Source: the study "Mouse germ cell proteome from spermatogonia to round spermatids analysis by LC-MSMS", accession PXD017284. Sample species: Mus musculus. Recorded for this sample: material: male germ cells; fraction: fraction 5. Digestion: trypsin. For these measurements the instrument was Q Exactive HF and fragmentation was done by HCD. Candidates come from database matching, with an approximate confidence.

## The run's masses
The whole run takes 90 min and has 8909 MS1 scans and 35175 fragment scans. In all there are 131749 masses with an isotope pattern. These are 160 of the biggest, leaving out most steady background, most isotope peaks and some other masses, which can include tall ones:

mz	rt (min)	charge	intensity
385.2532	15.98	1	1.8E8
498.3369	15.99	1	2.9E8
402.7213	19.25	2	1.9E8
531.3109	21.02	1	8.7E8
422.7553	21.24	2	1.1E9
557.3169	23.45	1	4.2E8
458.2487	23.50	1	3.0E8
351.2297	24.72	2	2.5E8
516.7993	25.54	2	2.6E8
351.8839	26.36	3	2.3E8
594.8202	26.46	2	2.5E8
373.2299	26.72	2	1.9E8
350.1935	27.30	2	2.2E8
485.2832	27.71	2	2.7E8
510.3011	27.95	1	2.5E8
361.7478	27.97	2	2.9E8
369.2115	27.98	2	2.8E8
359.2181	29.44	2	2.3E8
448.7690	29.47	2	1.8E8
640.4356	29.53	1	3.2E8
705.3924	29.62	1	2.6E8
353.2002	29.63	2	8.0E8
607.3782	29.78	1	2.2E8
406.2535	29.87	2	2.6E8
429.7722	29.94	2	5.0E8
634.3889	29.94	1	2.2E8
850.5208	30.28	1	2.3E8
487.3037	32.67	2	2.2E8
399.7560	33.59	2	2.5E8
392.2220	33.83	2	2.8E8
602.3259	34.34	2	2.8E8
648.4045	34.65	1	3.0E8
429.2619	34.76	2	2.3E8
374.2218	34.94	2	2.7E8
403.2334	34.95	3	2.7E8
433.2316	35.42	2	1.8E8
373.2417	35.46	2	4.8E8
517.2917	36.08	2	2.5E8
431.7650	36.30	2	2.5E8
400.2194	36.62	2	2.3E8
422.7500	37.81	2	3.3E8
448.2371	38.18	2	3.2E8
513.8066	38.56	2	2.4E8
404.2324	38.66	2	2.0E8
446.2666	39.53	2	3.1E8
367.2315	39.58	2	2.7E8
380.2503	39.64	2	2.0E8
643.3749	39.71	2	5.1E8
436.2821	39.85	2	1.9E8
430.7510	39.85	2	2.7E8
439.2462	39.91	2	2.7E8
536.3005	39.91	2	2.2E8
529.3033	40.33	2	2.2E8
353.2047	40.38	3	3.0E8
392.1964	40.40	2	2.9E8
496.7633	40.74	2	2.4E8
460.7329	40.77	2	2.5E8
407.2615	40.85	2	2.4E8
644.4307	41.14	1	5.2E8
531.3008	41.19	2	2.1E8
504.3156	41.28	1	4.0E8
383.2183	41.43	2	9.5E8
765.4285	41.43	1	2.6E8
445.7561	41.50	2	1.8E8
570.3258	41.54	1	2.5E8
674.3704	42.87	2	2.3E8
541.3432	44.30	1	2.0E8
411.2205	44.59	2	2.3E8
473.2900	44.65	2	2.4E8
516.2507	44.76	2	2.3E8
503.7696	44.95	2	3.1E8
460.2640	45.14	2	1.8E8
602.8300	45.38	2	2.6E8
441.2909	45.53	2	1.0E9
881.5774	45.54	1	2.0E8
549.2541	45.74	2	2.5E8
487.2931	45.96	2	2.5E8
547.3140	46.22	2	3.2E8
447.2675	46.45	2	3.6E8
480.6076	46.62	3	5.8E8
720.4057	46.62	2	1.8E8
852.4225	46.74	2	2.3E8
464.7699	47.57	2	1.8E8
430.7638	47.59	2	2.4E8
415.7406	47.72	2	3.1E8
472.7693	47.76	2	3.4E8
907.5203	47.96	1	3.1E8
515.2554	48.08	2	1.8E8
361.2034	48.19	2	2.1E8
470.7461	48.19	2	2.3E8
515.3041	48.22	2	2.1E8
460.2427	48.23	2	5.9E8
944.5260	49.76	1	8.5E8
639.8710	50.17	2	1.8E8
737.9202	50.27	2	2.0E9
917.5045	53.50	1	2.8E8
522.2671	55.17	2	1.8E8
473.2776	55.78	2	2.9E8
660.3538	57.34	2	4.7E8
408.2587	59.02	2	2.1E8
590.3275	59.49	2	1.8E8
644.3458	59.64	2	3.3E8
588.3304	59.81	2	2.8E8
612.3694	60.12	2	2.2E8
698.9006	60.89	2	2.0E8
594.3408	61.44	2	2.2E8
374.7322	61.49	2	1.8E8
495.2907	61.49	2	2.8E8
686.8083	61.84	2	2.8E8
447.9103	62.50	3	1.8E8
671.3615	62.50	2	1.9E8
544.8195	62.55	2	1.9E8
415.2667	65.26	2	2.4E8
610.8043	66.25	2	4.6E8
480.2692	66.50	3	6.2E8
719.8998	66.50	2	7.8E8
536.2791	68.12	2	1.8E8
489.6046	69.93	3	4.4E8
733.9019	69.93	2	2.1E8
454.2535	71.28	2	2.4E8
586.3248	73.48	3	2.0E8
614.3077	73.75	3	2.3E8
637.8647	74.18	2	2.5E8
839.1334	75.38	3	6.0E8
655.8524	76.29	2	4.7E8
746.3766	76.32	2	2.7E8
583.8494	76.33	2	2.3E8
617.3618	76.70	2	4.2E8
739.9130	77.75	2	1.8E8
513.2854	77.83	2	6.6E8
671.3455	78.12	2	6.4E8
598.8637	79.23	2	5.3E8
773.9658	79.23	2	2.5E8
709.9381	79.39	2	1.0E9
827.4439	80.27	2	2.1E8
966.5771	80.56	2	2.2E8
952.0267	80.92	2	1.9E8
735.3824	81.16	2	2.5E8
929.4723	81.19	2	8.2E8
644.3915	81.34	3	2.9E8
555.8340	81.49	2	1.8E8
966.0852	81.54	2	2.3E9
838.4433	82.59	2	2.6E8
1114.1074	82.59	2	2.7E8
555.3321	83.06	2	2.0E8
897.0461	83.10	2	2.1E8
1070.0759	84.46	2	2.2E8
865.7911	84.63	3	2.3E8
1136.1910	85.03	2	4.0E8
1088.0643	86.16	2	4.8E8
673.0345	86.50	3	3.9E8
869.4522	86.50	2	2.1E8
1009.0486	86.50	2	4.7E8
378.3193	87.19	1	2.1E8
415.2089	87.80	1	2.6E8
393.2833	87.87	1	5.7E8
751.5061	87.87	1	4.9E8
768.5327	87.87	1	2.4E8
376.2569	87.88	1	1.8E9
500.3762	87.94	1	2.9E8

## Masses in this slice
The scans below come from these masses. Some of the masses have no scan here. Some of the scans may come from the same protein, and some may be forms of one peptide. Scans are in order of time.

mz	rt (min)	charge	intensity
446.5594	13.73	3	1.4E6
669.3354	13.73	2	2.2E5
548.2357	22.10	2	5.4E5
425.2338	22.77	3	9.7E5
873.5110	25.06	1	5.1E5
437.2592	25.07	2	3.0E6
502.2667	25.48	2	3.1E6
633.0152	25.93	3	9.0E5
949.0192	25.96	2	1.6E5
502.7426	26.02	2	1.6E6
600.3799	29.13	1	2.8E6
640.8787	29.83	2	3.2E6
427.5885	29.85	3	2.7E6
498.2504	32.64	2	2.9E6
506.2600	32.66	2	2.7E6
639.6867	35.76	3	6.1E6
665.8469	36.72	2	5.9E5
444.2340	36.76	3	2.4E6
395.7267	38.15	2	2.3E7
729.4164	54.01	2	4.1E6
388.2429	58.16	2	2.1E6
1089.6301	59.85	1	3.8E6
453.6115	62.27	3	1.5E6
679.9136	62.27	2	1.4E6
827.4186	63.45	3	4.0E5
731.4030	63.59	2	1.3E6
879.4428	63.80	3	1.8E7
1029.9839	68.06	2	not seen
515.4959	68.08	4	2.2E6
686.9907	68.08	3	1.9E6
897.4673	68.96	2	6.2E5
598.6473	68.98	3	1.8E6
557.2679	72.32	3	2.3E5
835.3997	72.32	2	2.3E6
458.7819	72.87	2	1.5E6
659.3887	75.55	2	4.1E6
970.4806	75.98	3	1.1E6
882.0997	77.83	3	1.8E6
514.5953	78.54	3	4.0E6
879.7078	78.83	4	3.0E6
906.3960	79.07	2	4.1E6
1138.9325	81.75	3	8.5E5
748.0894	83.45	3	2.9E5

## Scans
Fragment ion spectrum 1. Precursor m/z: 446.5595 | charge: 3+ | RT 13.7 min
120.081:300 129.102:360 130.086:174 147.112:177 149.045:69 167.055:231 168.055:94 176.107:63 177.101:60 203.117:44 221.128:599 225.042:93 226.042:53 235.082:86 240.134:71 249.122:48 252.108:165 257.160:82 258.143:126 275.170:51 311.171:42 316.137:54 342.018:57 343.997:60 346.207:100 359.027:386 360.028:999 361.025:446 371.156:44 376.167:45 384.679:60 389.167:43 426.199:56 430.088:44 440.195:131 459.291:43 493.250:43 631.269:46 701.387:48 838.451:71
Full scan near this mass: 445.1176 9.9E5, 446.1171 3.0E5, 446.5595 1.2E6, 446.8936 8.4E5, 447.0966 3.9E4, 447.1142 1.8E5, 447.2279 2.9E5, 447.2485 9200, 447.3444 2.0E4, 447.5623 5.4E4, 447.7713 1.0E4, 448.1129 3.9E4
What it could be:
1) TFNHHNQLAQK (0.99)
Peak labels: 147.11 is y1; 275.17 is y2; 346.21 is y3; 459.29 is y4; 701.39 is y6; 838.45 is y7; 249.12 is b2; 376.17 is b6^2; 440.20 is b7^2; 129.10 is y1-H2O; 130.09 is y1-NH3; 257.16 is y2-H2O; 258.14 is y2-NH3; 221.13 is a2; 389.17 is internal-NHH; 493.25 is internal-HNQL; 120.08 is imm. F

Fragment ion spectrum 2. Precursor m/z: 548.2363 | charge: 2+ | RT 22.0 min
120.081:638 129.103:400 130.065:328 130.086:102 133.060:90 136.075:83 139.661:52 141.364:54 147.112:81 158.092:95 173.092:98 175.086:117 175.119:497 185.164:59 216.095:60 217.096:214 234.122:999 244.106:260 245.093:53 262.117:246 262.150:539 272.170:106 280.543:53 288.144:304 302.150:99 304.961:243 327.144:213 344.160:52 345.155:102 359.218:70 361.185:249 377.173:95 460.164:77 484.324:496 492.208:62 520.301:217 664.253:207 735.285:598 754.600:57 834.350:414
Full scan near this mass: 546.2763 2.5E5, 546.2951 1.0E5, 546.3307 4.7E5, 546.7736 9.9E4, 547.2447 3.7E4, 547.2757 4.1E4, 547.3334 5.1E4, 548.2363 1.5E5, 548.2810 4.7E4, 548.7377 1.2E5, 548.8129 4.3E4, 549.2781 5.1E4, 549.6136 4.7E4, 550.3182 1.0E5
What it could be:
1) NFVAGDDDSR (0.99)
Peak labels: 175.12 is y1; 262.15 is y2; 377.17 is y3; 492.21 is y4; 664.25 is y6; 735.29 is y7; 834.35 is y8; 262.12 is b2; 361.19 is b3; 158.09 is y1-NH3; 244.11 is b2-H2O; 245.09 is b2-NH3; 344.16 is b3-NH3; 234.12 is a2; 120.08 is imm. F

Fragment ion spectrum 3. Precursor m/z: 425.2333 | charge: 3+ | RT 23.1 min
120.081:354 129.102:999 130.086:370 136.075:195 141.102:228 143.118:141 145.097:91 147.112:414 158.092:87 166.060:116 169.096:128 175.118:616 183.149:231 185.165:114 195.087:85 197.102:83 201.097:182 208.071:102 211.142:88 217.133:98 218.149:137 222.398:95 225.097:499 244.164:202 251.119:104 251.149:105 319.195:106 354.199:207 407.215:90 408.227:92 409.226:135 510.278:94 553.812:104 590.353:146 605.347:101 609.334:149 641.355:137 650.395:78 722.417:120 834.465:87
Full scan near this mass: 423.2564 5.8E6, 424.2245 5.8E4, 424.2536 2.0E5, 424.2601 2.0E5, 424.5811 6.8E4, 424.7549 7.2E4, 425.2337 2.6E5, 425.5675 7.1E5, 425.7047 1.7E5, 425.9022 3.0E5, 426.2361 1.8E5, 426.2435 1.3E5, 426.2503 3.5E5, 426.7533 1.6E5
What it could be:
1) SHSKPFSALTAK (0.99)
Peak labels: 147.11 is y1; 218.15 is y2; 319.20 is y3; 590.35 is y6; 834.47 is y8; 225.10 is b2; 129.10 is y1-H2O; 130.09 is y1-NH3; 409.23 is y8-NH3^2; 197.10 is a2; 120.08 is imm. F

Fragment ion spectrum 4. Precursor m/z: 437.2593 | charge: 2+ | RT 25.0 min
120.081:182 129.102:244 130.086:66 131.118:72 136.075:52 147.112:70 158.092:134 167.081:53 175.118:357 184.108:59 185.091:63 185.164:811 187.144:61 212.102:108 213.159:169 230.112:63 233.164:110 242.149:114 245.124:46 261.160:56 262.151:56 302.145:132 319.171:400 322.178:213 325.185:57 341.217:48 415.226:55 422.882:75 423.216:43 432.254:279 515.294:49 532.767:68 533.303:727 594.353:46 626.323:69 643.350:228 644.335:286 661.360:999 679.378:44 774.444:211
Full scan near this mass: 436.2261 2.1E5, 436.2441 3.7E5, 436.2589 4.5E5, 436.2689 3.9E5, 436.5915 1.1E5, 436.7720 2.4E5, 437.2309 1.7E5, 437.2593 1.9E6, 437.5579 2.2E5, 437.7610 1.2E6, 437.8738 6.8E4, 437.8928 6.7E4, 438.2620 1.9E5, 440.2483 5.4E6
What it could be:
1) VLQTLGSR (0.99)
Peak labels: 175.12 is y1; 262.15 is y2; 319.17 is y3; 432.25 is y4; 533.30 is y5; 661.36 is y6; 774.44 is y7; 213.16 is b2; 341.22 is b3; 158.09 is y1-NH3; 245.12 is y2-NH3; 302.15 is y3-NH3; 415.23 is y4-NH3; 515.29 is y5-H2O; 643.35 is y6-H2O; 644.34 is y6-NH3; 322.18 is y6-H2O^2; 594.35 is b6-H2O; 185.16 is a2; 212.10 is internal-QT-H2O; 230.11 is internal-QT; 242.15 is internal-LQ

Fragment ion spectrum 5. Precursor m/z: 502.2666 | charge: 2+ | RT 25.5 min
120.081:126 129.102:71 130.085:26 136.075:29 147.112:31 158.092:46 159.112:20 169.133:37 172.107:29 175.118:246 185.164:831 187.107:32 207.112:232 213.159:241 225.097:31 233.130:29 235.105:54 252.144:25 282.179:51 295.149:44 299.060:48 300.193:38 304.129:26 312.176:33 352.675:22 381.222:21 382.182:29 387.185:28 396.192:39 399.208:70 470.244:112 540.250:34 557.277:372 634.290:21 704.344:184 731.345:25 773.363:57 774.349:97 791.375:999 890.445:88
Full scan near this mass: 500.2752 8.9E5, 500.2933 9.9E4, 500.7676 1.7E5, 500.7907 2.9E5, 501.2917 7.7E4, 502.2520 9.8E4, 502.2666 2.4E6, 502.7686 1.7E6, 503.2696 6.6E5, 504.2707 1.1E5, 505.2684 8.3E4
What it could be:
1) LVSFSASHR (0.99)
Peak labels: 175.12 is y1; 312.18 is y2; 399.21 is y3; 470.24 is y4; 557.28 is y5; 704.34 is y6; 352.68 is y6^2; 791.38 is y7; 396.19 is y7^2; 890.45 is y8; 213.16 is b2; 300.19 is b3; 158.09 is y1-NH3; 295.15 is y2-NH3; 382.18 is y3-NH3; 540.25 is y5-NH3; 773.36 is y7-H2O; 774.35 is y7-NH3; 387.19 is y7-H2O^2; 282.18 is b3-H2O; 185.16 is a2; 159.11 is internal-VS-CO; 187.11 is internal-VS; 207.11 is internal-SF-CO; 225.10 is internal-SH; 235.11 is internal-SF; 120.08 is imm. F

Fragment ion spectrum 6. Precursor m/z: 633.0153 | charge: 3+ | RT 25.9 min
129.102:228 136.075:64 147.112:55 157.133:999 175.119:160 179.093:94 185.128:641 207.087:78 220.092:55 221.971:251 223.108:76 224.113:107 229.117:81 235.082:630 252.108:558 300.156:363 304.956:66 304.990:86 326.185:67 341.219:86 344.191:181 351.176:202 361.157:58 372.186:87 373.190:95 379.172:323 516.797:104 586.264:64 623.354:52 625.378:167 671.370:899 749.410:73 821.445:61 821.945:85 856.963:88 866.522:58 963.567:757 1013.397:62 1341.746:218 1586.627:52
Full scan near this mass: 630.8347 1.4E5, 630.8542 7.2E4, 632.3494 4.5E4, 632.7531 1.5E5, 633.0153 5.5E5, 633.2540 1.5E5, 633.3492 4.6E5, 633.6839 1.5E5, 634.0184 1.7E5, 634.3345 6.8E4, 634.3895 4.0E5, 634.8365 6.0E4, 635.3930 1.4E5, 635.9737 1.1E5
What it could be:
1) ALAGSGVPGSHPAAVAGRPPK (0.90)
Peak labels: 147.11 is y1; 341.22 is y3; 625.38 is y6; 866.52 is y9; 963.57 is y10; 1341.75 is y14; 671.37 is y14^2; 749.41 is y16^2; 821.45 is y18^2; 856.96 is y19^2; 185.13 is b2; 129.10 is y1-H2O; 157.13 is a2; 379.17 is internal-PGSH; 821.95 is y18^2 13C

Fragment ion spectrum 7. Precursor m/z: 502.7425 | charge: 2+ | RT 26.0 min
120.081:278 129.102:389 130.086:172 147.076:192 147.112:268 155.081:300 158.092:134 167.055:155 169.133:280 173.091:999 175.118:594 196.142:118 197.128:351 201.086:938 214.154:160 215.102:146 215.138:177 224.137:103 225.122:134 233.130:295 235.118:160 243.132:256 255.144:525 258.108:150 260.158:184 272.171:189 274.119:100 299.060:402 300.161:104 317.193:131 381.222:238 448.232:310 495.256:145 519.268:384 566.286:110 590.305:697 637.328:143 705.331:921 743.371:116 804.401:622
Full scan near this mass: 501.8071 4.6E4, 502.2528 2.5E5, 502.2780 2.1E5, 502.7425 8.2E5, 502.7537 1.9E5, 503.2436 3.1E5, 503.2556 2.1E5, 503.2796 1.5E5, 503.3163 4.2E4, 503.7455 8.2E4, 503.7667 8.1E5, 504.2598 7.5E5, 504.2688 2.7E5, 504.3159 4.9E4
What it could be:
1) EAVQELC(+57.02)R (0.95)
Peak labels: 175.12 is y1; 448.23 is y3; 705.33 is y5; 804.40 is y6; 201.09 is b2; 158.09 is y1-NH3; 173.09 is a2

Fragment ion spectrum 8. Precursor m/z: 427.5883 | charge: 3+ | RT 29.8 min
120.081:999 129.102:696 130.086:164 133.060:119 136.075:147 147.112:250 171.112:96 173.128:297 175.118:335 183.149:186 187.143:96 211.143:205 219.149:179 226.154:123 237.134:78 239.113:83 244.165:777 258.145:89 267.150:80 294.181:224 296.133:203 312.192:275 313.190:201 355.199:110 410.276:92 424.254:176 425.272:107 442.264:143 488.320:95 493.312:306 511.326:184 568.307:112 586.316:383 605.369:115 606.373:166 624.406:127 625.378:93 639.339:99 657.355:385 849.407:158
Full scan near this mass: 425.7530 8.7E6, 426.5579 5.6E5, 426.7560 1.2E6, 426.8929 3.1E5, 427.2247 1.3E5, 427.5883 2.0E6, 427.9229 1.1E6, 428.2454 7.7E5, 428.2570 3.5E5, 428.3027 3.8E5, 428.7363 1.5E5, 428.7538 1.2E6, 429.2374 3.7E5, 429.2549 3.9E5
What it could be:
1) KAPLTLAGSPTPK (0.99)
Peak labels: 147.11 is y1; 244.17 is y2; 442.26 is y4; 586.32 is y6; 657.36 is y7; 410.28 is b4; 511.33 is b5; 624.41 is b6; 129.10 is y1-H2O; 130.09 is y1-NH3; 226.15 is y2-H2O; 424.25 is y4-H2O; 568.31 is y6-H2O; 639.34 is y7-H2O; 493.31 is b5-H2O; 294.18 is internal-PLT-H2O; 312.19 is internal-PLT; 425.27 is internal-PLTL

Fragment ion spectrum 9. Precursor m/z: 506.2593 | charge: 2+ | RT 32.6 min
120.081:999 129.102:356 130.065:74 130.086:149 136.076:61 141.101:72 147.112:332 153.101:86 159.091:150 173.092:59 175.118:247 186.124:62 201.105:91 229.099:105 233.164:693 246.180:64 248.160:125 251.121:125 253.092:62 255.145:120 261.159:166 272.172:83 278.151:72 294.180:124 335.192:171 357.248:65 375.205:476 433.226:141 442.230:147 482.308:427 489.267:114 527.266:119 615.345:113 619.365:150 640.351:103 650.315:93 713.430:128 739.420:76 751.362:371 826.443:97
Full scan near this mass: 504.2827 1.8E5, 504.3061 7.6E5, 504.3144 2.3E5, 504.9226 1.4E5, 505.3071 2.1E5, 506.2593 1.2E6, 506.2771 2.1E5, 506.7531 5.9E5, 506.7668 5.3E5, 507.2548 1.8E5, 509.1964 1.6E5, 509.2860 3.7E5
What it could be:
1) FITSSTPMK (0.99)
Peak labels: 147.11 is y1; 278.15 is y2; 375.21 is y3; 650.32 is y6; 751.36 is y7; 261.16 is b2; 129.10 is y1-H2O; 130.09 is y1-NH3; 233.16 is a2; 201.11 is internal-PM-CO; 229.10 is internal-PM; 120.08 is imm. F

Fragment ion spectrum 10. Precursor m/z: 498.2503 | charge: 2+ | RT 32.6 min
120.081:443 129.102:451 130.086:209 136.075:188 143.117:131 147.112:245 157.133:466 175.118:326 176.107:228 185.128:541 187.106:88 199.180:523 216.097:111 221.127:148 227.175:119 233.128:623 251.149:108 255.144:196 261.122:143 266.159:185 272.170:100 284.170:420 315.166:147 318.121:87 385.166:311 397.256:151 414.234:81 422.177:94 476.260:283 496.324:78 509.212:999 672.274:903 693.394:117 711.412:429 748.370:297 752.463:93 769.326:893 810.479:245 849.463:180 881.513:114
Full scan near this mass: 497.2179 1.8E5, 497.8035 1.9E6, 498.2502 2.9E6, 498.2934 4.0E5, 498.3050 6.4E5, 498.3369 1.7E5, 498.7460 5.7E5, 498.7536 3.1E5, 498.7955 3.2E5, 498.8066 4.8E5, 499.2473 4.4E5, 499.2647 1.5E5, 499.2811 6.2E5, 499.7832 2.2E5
What it could be:
1) LLPYSSC(+57.02)R (0.99)
Peak labels: 175.12 is y1; 422.18 is y3; 509.21 is y4; 672.27 is y5; 769.33 is y6; 385.17 is y6^2; 227.18 is b2; 318.12 is y2-NH3; 199.18 is a2; 136.08 is imm. Y

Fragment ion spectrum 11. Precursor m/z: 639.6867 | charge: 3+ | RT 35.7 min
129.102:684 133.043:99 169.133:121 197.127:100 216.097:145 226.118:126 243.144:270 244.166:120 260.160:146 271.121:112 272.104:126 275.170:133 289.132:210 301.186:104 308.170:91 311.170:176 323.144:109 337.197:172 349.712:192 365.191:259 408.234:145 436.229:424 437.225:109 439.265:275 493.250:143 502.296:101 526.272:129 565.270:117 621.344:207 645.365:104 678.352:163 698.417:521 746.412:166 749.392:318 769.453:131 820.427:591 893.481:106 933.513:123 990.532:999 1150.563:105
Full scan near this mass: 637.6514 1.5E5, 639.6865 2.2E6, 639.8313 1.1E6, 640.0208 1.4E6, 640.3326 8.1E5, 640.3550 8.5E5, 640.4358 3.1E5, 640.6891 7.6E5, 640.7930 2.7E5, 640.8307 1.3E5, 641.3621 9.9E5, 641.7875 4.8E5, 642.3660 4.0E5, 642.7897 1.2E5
What it could be: no confident match
Part of the spectrum fits: KC(+57.02)PFTGNVSIR (2+), giving 289.13 is b2; 645.37 is y6; 746.41 is y7; 893.48 is y8; 990.53 is y9; 1150.56 is y10

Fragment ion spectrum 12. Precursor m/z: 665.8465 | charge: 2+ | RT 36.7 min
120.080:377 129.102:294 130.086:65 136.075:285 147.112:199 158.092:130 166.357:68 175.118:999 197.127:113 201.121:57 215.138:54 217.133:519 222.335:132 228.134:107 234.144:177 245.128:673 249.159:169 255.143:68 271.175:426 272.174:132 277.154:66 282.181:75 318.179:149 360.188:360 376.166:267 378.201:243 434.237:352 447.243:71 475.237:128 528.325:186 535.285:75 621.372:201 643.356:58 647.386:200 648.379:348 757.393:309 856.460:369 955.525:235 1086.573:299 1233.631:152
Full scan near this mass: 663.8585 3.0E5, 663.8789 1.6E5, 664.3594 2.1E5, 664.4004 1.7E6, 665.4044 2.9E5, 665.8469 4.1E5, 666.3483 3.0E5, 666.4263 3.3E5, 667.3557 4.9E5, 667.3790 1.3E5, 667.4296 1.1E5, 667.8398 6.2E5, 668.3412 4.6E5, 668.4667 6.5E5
What it could be:
1) PFMVVNDAGRPK (0.99)
Peak labels: 147.11 is y1; 528.33 is y5; 643.36 is y6; 757.39 is y7; 856.46 is y8; 955.53 is y9; 1086.57 is y10; 1233.63 is y11; 245.13 is b2; 376.17 is b3; 475.24 is b4; 129.10 is y1-H2O; 130.09 is y1-NH3; 535.29 is y10-NH3^2; 217.13 is a2; 447.24 is a4; 120.08 is imm. F

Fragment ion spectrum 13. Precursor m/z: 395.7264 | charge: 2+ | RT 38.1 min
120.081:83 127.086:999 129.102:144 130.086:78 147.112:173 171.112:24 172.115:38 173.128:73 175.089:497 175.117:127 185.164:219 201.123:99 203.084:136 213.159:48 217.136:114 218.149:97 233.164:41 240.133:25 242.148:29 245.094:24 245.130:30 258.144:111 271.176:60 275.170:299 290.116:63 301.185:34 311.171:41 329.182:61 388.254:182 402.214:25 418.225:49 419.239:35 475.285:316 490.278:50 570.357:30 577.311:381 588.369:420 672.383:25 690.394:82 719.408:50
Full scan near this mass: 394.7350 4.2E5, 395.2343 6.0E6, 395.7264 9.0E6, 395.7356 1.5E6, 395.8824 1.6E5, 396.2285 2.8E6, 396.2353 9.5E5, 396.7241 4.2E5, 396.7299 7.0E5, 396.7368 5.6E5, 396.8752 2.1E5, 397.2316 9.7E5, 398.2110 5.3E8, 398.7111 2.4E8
What it could be: none found

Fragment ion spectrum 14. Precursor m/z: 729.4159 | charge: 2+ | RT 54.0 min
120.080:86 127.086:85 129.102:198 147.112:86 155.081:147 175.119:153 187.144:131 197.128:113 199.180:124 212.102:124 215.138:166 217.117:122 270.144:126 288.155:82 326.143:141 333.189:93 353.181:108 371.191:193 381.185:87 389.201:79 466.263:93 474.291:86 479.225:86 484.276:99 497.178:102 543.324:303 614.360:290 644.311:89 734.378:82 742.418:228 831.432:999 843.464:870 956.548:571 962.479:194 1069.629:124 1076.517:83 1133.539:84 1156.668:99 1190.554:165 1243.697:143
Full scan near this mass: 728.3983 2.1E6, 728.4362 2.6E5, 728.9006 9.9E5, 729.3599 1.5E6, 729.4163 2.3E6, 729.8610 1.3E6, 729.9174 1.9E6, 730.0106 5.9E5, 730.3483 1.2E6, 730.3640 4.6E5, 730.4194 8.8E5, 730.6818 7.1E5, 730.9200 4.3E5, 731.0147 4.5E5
What it could be:
1) LTSSLITQAPISAR (0.99)
Peak labels: 175.12 is y1; 333.19 is y3; 543.32 is y5; 614.36 is y6; 742.42 is y7; 843.46 is y8; 956.55 is y9; 1069.63 is y10; 1156.67 is y11; 1243.70 is y12; 215.14 is b2; 389.20 is b4; 197.13 is b2-H2O; 371.19 is b4-H2O; 484.28 is b5-H2O; 187.14 is a2; 270.14 is internal-SSL-H2O; 288.16 is internal-SSL

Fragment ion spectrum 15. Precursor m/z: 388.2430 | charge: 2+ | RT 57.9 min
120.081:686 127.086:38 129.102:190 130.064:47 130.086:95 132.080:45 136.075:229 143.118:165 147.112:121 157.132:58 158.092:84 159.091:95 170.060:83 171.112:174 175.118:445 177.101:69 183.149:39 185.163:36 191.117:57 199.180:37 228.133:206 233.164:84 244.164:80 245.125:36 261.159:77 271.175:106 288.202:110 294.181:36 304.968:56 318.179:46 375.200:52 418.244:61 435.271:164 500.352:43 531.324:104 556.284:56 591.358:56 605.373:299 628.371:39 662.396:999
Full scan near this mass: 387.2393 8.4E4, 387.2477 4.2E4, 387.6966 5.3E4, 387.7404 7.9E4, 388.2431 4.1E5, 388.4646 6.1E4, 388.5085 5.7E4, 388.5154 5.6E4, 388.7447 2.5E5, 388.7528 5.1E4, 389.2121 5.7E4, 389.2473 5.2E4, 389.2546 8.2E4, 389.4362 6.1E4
What it could be:
1) LGGLFLR (0.98)
Peak labels: 175.12 is y1; 288.20 is y2; 435.27 is y3; 605.37 is y5; 662.40 is y6; 171.11 is b2; 228.13 is b3; 158.09 is y1-NH3; 271.18 is y2-NH3; 418.24 is y3-NH3; 531.32 is y4-NH3; 143.12 is a2; 233.16 is internal-LF-CO; 261.16 is internal-LF; 318.18 is internal-GLF; 375.20 is internal-GGLF; 120.08 is imm. F

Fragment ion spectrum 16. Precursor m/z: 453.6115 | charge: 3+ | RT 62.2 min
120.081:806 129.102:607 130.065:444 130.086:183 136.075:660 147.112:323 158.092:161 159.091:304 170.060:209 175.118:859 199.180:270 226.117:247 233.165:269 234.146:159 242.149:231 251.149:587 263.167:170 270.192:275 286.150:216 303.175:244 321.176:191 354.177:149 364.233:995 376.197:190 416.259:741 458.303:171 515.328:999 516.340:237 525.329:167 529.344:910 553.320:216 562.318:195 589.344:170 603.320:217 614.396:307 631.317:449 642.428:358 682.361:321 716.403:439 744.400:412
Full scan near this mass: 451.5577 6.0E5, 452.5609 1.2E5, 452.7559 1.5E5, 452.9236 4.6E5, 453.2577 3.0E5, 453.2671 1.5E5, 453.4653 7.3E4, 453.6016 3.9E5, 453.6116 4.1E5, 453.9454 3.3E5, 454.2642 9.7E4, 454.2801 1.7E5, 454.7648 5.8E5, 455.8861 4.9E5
What it could be:
1) LHLPQQLLLQR (0.99)
Peak labels: 175.12 is y1; 303.18 is y2; 416.26 is y3; 529.34 is y4; 642.43 is y5; 251.15 is b2; 364.23 is b3; 589.34 is b5; 158.09 is y1-NH3; 286.15 is y2-NH3; 354.18 is internal-PQQ

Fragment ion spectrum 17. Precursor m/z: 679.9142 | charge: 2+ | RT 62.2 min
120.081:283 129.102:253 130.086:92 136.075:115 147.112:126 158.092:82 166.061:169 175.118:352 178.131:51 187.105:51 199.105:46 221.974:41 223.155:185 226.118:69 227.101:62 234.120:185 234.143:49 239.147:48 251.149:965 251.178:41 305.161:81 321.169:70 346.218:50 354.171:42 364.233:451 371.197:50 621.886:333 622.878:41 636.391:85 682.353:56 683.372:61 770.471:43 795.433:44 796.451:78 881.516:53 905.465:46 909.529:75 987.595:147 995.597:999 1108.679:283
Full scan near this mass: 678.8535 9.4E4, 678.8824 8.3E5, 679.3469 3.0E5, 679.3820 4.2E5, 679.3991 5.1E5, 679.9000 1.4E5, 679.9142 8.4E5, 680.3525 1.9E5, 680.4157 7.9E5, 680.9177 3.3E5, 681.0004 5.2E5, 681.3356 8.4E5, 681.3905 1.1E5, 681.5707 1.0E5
Same neutral mass as scan 16, at another charge and at about the same time. Recurring here: scan 16's b2, b3 and y1.
What it could be:
1) LHLPQQLLLQR (0.90)
Peak labels: 175.12 is y1; 995.60 is y8; 1108.68 is y9; 251.15 is b2; 364.23 is b3; 158.09 is y1-NH3; 881.52 is y7-NH3; 346.22 is b3-H2O; 223.16 is a2; 226.12 is internal-PQ

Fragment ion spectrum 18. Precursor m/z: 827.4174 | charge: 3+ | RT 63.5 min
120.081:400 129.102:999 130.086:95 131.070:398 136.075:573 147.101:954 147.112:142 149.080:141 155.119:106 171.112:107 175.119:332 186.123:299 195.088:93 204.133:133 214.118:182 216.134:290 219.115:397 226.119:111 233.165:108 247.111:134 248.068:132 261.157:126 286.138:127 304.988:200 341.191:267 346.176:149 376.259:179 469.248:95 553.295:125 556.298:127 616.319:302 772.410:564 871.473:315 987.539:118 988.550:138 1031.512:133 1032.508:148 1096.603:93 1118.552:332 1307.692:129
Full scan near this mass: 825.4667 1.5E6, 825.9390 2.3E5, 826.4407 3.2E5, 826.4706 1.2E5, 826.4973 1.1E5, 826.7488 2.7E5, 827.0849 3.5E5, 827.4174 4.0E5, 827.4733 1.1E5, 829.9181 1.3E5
What it could be:
1) SKGPAVGIDLGTTYSC(+57.02)VGVFQHGK with an M+2 precursor (0.90)
Peak labels: 147.11 is y1; 204.13 is y2; 341.19 is y3; 469.25 is y4; 616.32 is y5; 772.41 is y7; 871.47 is y8; 1031.51 is y9; 1118.55 is y10; 216.13 is b2; 1096.60 is b12; 129.10 is y1-H2O; 130.09 is y1-NH3; 186.12 is y2-H2O; 226.12 is internal-GPA; 286.14 is internal-GID; 553.30 is internal-PAVGID; 120.08 is imm. F; 136.08 is imm. Y; 1032.51 is y9 13C

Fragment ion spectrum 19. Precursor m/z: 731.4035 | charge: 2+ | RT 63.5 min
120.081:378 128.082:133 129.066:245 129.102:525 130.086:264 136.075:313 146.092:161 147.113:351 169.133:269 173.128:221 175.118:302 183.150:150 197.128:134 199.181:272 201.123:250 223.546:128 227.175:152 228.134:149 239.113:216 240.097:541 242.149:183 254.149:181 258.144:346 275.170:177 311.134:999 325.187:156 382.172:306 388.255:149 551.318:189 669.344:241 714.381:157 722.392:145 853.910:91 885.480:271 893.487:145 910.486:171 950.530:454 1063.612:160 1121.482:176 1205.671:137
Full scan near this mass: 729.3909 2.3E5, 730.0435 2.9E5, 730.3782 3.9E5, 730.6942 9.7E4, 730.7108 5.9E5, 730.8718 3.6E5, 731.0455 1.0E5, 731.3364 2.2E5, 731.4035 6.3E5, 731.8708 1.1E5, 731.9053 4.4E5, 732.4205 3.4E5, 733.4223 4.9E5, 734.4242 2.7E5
What it could be:
1) QQAALSALQYIQK (0.99)
Peak labels: 147.11 is y1; 275.17 is y2; 388.26 is y3; 551.32 is y4; 950.53 is y8; 1063.61 is y9; 1205.67 is y11; 129.10 is y1-H2O; 130.09 is y1-NH3; 258.14 is y2-NH3; 239.11 is b2-H2O; 240.10 is b2-NH3; 311.13 is b3-NH3; 382.17 is b4-NH3; 893.49 is b9-H2O; 722.39 is prec-H2O^2; 173.13 is internal-LS-CO; 201.12 is internal-LS; 242.15 is internal-LQ; 136.08 is imm. Y

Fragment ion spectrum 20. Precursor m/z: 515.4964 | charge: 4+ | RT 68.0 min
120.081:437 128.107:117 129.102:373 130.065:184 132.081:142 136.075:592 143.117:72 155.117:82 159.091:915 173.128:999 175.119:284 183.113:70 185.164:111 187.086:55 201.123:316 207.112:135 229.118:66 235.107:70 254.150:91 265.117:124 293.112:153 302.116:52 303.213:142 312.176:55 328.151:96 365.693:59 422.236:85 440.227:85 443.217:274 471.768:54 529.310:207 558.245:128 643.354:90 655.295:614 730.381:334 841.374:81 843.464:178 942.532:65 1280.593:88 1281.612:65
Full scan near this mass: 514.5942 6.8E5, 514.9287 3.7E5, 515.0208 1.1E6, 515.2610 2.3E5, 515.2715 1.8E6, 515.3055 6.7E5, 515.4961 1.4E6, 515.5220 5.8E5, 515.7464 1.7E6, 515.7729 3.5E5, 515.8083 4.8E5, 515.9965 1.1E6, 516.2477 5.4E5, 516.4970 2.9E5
What it could be:
1) TVMSTMKPGVWWPDMHR (0.99)
Peak labels: 175.12 is y1; 312.18 is y2; 443.22 is y3; 558.25 is y4; 655.30 is y5; 328.15 is y5^2; 841.37 is y6; 1280.59 is y10; 201.12 is b2; 183.11 is b2-H2O; 173.13 is a2; 254.15 is internal-PGV; 440.23 is internal-PGVW; 159.09 is imm. W
Likely also present: FKEISFAYEVLSNPEKR (4+), giving 303.21 is y2; 529.31 is y4; 643.35 is y5; 730.38 is y6; 843.46 is y7; 942.53 is y8

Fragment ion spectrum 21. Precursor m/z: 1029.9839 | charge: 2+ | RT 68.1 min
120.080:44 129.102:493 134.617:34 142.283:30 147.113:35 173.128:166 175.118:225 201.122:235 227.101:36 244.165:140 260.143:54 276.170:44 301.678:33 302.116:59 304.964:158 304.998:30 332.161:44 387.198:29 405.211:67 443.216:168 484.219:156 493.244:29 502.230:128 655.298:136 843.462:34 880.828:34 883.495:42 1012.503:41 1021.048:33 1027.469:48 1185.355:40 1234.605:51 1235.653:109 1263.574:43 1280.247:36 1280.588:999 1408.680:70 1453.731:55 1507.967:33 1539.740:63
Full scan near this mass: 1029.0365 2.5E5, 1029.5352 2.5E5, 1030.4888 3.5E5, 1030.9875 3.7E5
The same neutral mass as scan 20, at another charge and at about the same time. Shared peaks include scan 20's b2, y1, y3, y5 and y10.
What it could be:
1) TVMSTMKPGVWWPDMHR (0.99)
Peak labels: 175.12 is y1; 443.22 is y3; 655.30 is y5; 1027.47 is y7; 1280.59 is y10; 1408.68 is y11; 1539.74 is y12; 201.12 is b2; 332.16 is b3; 1263.57 is y10-NH3; 502.23 is b5-H2O; 173.13 is a2; 260.14 is internal-MK

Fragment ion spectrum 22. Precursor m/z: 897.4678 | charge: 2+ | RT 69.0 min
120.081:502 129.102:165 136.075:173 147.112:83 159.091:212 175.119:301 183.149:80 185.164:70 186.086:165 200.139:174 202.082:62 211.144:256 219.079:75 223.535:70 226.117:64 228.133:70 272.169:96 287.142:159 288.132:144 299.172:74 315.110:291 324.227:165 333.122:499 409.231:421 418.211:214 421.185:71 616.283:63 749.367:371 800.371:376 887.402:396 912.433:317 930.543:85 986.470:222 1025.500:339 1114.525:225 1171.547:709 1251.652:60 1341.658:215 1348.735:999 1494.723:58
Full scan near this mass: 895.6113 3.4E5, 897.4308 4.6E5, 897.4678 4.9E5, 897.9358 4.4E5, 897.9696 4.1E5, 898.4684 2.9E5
What it could be:
1) MSNIPLLLYPQDHPR (0.99)
Peak labels: 175.12 is y1; 272.17 is y2; 409.23 is y3; 749.37 is y6; 912.43 is y7; 1025.50 is y8; 1348.74 is y11; 219.08 is b2; 333.12 is b3; 315.11 is b3-H2O; 183.15 is internal-IP-CO; 200.14 is internal-NI-CO; 202.08 is internal-SN; 211.14 is internal-IP; 226.12 is internal-PQ; 228.13 is internal-NI; 324.23 is internal-IPL; 136.08 is imm. Y

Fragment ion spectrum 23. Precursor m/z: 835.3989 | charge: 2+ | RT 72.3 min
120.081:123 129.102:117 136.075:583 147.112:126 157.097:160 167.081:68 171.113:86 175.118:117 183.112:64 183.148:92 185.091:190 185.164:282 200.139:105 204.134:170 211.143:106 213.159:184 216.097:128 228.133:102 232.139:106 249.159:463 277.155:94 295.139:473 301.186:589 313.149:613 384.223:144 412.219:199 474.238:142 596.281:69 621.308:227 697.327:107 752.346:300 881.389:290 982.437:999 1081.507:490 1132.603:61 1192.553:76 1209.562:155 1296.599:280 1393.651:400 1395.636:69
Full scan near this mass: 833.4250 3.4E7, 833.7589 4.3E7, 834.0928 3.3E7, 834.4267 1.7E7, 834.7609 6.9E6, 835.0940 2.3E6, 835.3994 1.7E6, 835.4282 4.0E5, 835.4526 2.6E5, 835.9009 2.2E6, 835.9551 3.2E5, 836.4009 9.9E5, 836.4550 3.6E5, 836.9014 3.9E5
What it could be:
1) YLPSQVTEMFNQGR (0.99)
Peak labels: 175.12 is y1; 232.14 is y2; 474.24 is y4; 621.31 is y5; 752.35 is y6; 881.39 is y7; 982.44 is y8; 1081.51 is y9; 1209.56 is y10; 1296.60 is y11; 1393.65 is y12; 697.33 is y12^2; 277.16 is b2; 596.28 is y10-H2O^2; 249.16 is a2; 157.10 is internal-PS-CO; 167.08 is internal-PS-H2O; 183.15 is internal-LP-CO; 185.09 is internal-PS; 200.14 is internal-QV-CO; 211.14 is internal-LP; 216.10 is internal-SQ; 228.13 is internal-QV; 295.14 is internal-PSQ-H2O; 313.15 is internal-PSQ; 412.22 is internal-PSQV; 120.08 is imm. F; 136.08 is imm. Y

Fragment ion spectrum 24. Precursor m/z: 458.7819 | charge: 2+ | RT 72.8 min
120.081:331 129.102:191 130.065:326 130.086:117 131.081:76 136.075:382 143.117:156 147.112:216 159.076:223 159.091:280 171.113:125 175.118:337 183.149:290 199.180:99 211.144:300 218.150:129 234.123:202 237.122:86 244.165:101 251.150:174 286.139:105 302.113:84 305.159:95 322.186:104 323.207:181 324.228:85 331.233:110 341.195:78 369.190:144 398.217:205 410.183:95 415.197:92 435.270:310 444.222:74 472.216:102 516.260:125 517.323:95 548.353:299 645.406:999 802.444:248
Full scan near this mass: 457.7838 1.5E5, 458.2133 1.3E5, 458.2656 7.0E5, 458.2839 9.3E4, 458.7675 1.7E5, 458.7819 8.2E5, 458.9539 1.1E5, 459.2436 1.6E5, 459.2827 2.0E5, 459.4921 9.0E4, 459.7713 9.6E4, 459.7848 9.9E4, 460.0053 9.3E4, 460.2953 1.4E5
What it could be:
1) TGLPLIFR (0.99)
Peak labels: 175.12 is y1; 322.19 is y2; 435.27 is y3; 548.35 is y4; 645.41 is y5; 323.21 is y5^2; 159.08 is b2; 305.16 is y2-NH3; 131.08 is a2; 244.17 is a3; 324.23 is internal-LPL; 120.08 is imm. F

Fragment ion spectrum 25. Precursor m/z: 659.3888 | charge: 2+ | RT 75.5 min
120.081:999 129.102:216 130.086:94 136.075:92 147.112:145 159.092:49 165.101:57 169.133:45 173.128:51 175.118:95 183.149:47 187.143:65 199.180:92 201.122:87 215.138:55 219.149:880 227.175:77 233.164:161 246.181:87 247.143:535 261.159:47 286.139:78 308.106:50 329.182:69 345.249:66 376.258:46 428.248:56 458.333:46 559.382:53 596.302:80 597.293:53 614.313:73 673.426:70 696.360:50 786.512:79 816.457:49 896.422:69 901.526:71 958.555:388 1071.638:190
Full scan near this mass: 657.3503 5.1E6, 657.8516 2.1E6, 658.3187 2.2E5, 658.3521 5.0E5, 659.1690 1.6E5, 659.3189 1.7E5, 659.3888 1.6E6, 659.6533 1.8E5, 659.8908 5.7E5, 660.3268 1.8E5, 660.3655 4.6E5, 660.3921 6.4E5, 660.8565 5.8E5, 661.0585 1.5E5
What it could be:
1) VFIGN(+0.98)LNTLVVK (0.98)
Peak labels: 147.11 is y1; 246.18 is y2; 345.25 is y3; 458.33 is y4; 559.38 is y5; 673.43 is y6; 786.51 is y7; 901.53 is y8; 958.56 is y9; 1071.64 is y10; 247.14 is b2; 129.10 is y1-H2O; 130.09 is y1-NH3; 219.15 is a2; 187.14 is internal-TL-CO; 215.14 is internal-TL; 233.16 is internal-FI-CO; 261.16 is internal-FI; 286.14 is internal-IGN(+0.98); 329.18 is internal-LNT; 428.25 is internal-NTLV; 120.08 is imm. F

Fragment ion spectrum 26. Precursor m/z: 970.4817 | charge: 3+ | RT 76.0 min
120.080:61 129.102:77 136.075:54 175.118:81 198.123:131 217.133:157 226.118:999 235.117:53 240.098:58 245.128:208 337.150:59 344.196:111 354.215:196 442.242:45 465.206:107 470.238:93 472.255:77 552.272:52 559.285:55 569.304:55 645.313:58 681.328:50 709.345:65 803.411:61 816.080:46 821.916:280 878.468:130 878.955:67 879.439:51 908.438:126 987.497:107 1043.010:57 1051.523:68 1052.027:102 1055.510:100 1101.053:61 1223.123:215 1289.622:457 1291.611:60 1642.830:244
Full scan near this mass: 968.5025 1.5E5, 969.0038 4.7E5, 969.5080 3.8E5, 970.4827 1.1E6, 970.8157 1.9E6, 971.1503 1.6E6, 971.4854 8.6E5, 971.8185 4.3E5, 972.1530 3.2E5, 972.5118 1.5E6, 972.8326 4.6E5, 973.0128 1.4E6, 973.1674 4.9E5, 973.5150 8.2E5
What it could be:
1) (-17.03)-QQPQPFVQSMLPQKPHFGAVEETFR (0.99)
Peak labels: 175.12 is y1; 552.27 is y4; 681.33 is y5; 908.44 is y8; 1055.51 is y9; 1289.62 is y11; 645.31 is y11^2; 1642.83 is y14; 821.92 is y14^2; 878.47 is y15^2; 987.50 is y17^2; 1051.52 is y18^2; 1101.05 is y19^2; 1223.12 is y21^2; 240.10 is b2; 337.15 is b3; 465.21 is b4; 1043.01 is y18-NH3^2; 198.12 is internal-QP-CO; 217.13 is internal-PF-CO; 226.12 is internal-QP; 235.12 is internal-PH; 245.13 is internal-PF; 344.20 is internal-PFV; 354.22 is internal-PQK; 470.24 is internal-PQPF; 472.26 is internal-QPFV; 559.29 is internal-PFVQS; 569.30 is internal-PQPFV; 120.08 is imm. F; 1052.03 is y18^2 13C

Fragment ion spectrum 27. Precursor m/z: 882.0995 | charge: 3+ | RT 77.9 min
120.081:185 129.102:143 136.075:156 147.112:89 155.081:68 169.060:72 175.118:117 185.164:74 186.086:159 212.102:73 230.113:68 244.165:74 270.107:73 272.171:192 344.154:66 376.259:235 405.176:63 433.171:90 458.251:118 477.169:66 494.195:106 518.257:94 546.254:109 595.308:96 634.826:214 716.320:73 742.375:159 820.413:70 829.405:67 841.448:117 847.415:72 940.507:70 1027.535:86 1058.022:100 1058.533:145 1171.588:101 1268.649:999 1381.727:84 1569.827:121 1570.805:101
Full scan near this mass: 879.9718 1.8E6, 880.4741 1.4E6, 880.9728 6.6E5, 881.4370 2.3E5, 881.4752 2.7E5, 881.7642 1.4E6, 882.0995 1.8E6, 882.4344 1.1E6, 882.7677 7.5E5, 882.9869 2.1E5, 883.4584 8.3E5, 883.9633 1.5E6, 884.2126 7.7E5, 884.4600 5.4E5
What it could be:
1) GQGTANPN(+0.98)GYISTLPGSSVVFHWPR with an M+1 precursor (0.85)
2) anything else (0.15)
Peak labels: 175.12 is y1; 272.17 is y2; 458.25 is y3; 595.31 is y4; 742.38 is y5; 841.45 is y6; 940.51 is y7; 1027.54 is y8; 1171.59 is y10; 1268.65 is y11; 634.83 is y11^2; 1381.73 is y12; 1569.83 is y14; 1058.02 is y19^2; 186.09 is b2; 344.15 is b4; 169.06 is b2-NH3; 155.08 is internal-PG; 212.10 is internal-NP; 230.11 is internal-GTA; 270.11 is internal-PN(+0.98)G; 433.17 is internal-PN(+0.98)GY; 546.25 is internal-PN(+0.98)GYI; 120.08 is imm. F; 136.08 is imm. Y; 1058.53 is y19^2 13C

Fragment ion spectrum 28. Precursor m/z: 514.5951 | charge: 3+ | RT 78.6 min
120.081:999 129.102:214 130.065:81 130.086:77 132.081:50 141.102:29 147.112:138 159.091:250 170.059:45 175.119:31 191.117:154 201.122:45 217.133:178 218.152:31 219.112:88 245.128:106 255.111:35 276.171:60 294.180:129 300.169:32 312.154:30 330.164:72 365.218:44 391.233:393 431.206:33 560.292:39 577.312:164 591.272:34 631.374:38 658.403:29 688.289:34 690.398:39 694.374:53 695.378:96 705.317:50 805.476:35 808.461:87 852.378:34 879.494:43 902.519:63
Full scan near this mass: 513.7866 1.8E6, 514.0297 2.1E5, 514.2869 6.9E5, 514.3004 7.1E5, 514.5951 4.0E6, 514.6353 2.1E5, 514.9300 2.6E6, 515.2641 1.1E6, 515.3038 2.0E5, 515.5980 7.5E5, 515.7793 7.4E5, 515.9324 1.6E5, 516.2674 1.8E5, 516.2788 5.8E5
What it could be: unknown

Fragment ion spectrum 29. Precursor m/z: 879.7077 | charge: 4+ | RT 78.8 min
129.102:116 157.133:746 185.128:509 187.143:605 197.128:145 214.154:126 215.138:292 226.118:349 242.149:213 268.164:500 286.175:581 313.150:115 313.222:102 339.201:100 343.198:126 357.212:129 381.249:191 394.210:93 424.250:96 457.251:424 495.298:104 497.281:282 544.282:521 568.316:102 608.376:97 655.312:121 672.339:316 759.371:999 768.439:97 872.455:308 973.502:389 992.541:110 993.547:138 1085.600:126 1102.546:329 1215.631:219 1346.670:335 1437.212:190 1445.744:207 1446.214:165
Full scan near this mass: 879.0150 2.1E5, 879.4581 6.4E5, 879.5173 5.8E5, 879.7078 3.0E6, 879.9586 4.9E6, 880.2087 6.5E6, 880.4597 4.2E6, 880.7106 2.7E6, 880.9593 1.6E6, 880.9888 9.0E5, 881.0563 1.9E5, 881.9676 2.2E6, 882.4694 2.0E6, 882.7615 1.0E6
What it could be:
1) AITIAGVP(+15.99)QSVTECVKQICLVMLETLSQSPQGR (0.45)
2) AITIAGVPQSVTECVKQICLVM(+15.99)LETLSQSPQGR (0.45)
The doubt is over which residue is modified.
Peak labels (top candidate): 457.25 is y4; 544.28 is y5; 672.34 is y6; 759.37 is y7; 872.46 is y8; 973.50 is y9; 1102.55 is y10; 1215.63 is y11; 1346.67 is y12; 1445.74 is y13; 185.13 is b2; 286.18 is b3; 655.31 is y6-NH3; 1437.21 is y26-NH3^2; 268.16 is b3-H2O; 381.25 is b4-H2O; 608.38 is b7-H2O; 157.13 is a2; 187.14 is internal-IT-CO; 197.13 is internal-IT-H2O; 214.15 is internal-QI-CO; 215.14 is internal-IT; 226.12 is internal-PQ; 242.15 is internal-QI; 313.15 is internal-QSP; 343.20 is internal-TIAG

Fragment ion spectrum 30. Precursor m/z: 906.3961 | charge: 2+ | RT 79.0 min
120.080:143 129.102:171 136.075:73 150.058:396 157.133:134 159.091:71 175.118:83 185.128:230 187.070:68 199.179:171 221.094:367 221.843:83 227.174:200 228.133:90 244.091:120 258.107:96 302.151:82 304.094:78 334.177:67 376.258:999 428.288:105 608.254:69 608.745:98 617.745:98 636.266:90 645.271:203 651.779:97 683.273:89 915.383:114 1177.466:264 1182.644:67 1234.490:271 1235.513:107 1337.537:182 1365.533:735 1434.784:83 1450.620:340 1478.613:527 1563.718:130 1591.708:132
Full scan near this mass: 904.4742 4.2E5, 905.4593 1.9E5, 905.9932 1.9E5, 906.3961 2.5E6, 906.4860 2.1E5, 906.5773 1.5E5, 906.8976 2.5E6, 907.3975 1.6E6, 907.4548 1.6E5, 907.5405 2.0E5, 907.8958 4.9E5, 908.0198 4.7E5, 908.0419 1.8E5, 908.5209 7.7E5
What it could be:
1) GGEQEEERFDGMLLAM (0.99)
Peak labels: 150.06 is y1; 221.09 is y2; 334.18 is y3; 244.09 is b3; 915.38 is b8; 1177.47 is b10; 1234.49 is b11; 617.75 is b11^2; 1365.53 is b12; 683.27 is b12^2; 1478.61 is b13; 1591.71 is b14; 608.75 is b11-H2O^2; 1337.54 is a12; 1450.62 is a13; 157.13 is internal-LA-CO; 185.13 is internal-LA; 187.07 is internal-GE; 199.18 is internal-LL-CO; 227.17 is internal-LL; 258.11 is internal-EQ; 302.15 is internal-GML; 304.09 is internal-DGM; 120.08 is imm. F

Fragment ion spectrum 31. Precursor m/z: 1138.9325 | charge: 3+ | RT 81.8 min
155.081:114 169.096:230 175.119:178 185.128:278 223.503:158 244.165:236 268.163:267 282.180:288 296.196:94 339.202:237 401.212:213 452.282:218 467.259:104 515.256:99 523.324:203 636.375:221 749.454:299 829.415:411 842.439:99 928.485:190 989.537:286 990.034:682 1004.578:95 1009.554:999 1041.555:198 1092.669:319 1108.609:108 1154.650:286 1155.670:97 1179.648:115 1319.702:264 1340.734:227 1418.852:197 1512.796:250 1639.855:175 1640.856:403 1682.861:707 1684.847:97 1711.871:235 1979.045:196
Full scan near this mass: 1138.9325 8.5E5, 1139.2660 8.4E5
What it could be:
1) LDSPSAPDKPVVLPAIMPGDSFAVPLHLTSWR with an M+1 precursor (0.60)
2) anything else (0.40)
Peak labels: 175.12 is y1; 1009.55 is y8; 1108.61 is y9; 1179.65 is y10; 1682.86 is y15; 1319.70 is b13; 268.16 is internal-AVP; 282.18 is internal-LPA; 296.20 is internal-PVV

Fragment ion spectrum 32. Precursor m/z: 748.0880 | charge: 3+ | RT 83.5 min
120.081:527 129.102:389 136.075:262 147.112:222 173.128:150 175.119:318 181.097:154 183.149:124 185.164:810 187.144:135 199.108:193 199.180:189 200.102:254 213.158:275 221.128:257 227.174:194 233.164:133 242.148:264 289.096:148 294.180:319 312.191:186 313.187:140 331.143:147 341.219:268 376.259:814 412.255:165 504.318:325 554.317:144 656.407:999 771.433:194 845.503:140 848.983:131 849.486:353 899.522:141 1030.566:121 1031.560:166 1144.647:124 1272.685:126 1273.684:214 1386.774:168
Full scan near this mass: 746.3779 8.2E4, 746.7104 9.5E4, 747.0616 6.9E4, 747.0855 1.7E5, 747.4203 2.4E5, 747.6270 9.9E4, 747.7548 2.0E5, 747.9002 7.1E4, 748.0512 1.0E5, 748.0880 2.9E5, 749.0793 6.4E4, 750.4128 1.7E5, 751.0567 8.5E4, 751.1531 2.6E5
What it could be:
1) KSKALAGSGVPGSHPAAVAGRPPK with an M+2 precursor (0.35)
2) anything else (0.65)
Peak labels: 147.11 is y1; 341.22 is y3; 313.19 is y6^2; 656.41 is b7; 899.52 is b10; 129.10 is y1-H2O; 849.49 is y9-NH3; 199.11 is b2-NH3; 242.15 is internal-LAG

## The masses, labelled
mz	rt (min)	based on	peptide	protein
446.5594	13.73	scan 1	TFNHHNQLAQK	Nudc
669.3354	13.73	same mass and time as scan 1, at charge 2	TFNHHNQLAQK	Nudc
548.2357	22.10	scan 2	NFVAGDDDSR	Vps13d
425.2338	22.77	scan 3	SHSKPFSALTAK	Lemd3
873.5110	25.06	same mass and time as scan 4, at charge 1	VLQTLGSR	Tti1
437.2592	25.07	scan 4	VLQTLGSR	Tti1
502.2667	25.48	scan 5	LVSFSASHR	Pts
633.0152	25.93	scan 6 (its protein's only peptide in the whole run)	ALAGSGVPGSHPAAVAGRPPK	Rexo4 (rests on one peptide)
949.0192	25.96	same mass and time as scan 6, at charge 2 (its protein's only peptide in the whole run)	ALAGSGVPGSHPAAVAGRPPK	Rexo4 (rests on one peptide)
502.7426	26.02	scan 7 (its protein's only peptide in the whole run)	EAVQELC(+57.02)R	Spink5 (rests on one peptide)
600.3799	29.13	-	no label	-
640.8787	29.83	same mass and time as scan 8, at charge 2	KAPLTLAGSPTPK	Wiz
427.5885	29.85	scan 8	KAPLTLAGSPTPK	Wiz
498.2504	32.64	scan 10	LLPYSSC(+57.02)R	Lemd3
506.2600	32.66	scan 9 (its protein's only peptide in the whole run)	FITSSTPMK	Foxred1 (rests on one peptide)
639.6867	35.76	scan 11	no label	-
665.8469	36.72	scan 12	PFMVVNDAGRPK	Hspa8
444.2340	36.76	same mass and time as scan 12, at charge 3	PFMVVNDAGRPK	Hspa8
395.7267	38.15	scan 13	no label	-
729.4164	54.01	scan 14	LTSSLITQAPISAR	Tti1
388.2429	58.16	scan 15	LGGLFLR	Vps13d
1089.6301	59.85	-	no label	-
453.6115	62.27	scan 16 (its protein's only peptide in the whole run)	LHLPQQLLLQR	Trim41 (rests on one peptide)
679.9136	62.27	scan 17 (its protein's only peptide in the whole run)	LHLPQQLLLQR	Trim41 (rests on one peptide)
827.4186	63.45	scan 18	SKGPAVGIDLGTTYSC(+57.02)VGVFQHGK with an M+2 precursor	Hspa8
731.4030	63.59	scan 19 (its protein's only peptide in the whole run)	QQAALSALQYIQK	Adad2 (rests on one peptide)
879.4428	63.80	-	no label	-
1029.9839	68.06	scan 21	TVMSTMKPGVWWPDMHR	Pepd
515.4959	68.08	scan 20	TVMSTMKPGVWWPDMHR	Pepd
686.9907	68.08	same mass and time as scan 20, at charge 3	TVMSTMKPGVWWPDMHR	Pepd
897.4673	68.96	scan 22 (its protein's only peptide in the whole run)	MSNIPLLLYPQDHPR	Psap (rests on one peptide)
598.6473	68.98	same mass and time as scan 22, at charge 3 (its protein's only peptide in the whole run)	MSNIPLLLYPQDHPR	Psap (rests on one peptide)
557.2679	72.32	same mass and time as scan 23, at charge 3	YLPSQVTEMFNQGR	Wipi2
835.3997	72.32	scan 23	YLPSQVTEMFNQGR	Wipi2
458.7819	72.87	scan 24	TGLPLIFR	Vps13d
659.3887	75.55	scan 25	VFIGN(+0.98)LNTLVVK	Hnrnpc
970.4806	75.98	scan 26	(-17.03)-QQPQPFVQSMLPQKPHFGAVEETFR	Hsdl2
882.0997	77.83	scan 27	GQGTANPN(+0.98)GYISTLPGSSVVFHWPR with an M+1 precursor	Vps13d
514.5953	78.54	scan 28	no label	-
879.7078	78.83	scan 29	AITIAGVP(+15.99)QSVTECVKQICLVMLETLSQSPQGR (site uncertain)	Pcbp1
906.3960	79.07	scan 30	GGEQEEERFDGMLLAM	Nudc
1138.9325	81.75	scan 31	LDSPSAPDKPVVLPAIMPGDSFAVPLHLTSWR with an M+1 precursor (uncertain)	Vps13d, if the peptide is right
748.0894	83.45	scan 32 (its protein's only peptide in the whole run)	KSKALAGSGVPGSHPAAVAGRPPK with an M+2 precursor (only a guess)	Rexo4, if the peptide is right (rests on one peptide)

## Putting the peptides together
- Scans 1 and 30: 2 peptides of Nuclear migration protein nudC (Nudc, O35685). These scans cover residues 2-17 and 58-68 of its 332 residues.
- Scans 2, 15, 24 and 27: 4 peptides of Vacuolar protein sorting 13D (Vps13d, B1ART2). These scans cover residues 553-559, 1410-1419, 3291-3298 and 3424-3448 of its 4390 residues. Scan 31 may belong here too.
- Scans 3 and 10: 2 peptides of Inner nuclear membrane protein Man1 (Lemd3, Q9WU40). These scans cover residues 250-257 and 296-307 of its 921 residues.
- Scans 4 and 14: 2 peptides of TELO2-interacting protein 1 homolog (Tti1, Q91V83). These scans cover residues 927-934 and 951-964 of its 1085 residues.
- Scans 12 and 18: 2 peptides of Heat shock cognate 71 kDa protein (Hspa8, P63017). These scans cover residues 2-25 and 91-102 of its 646 residues.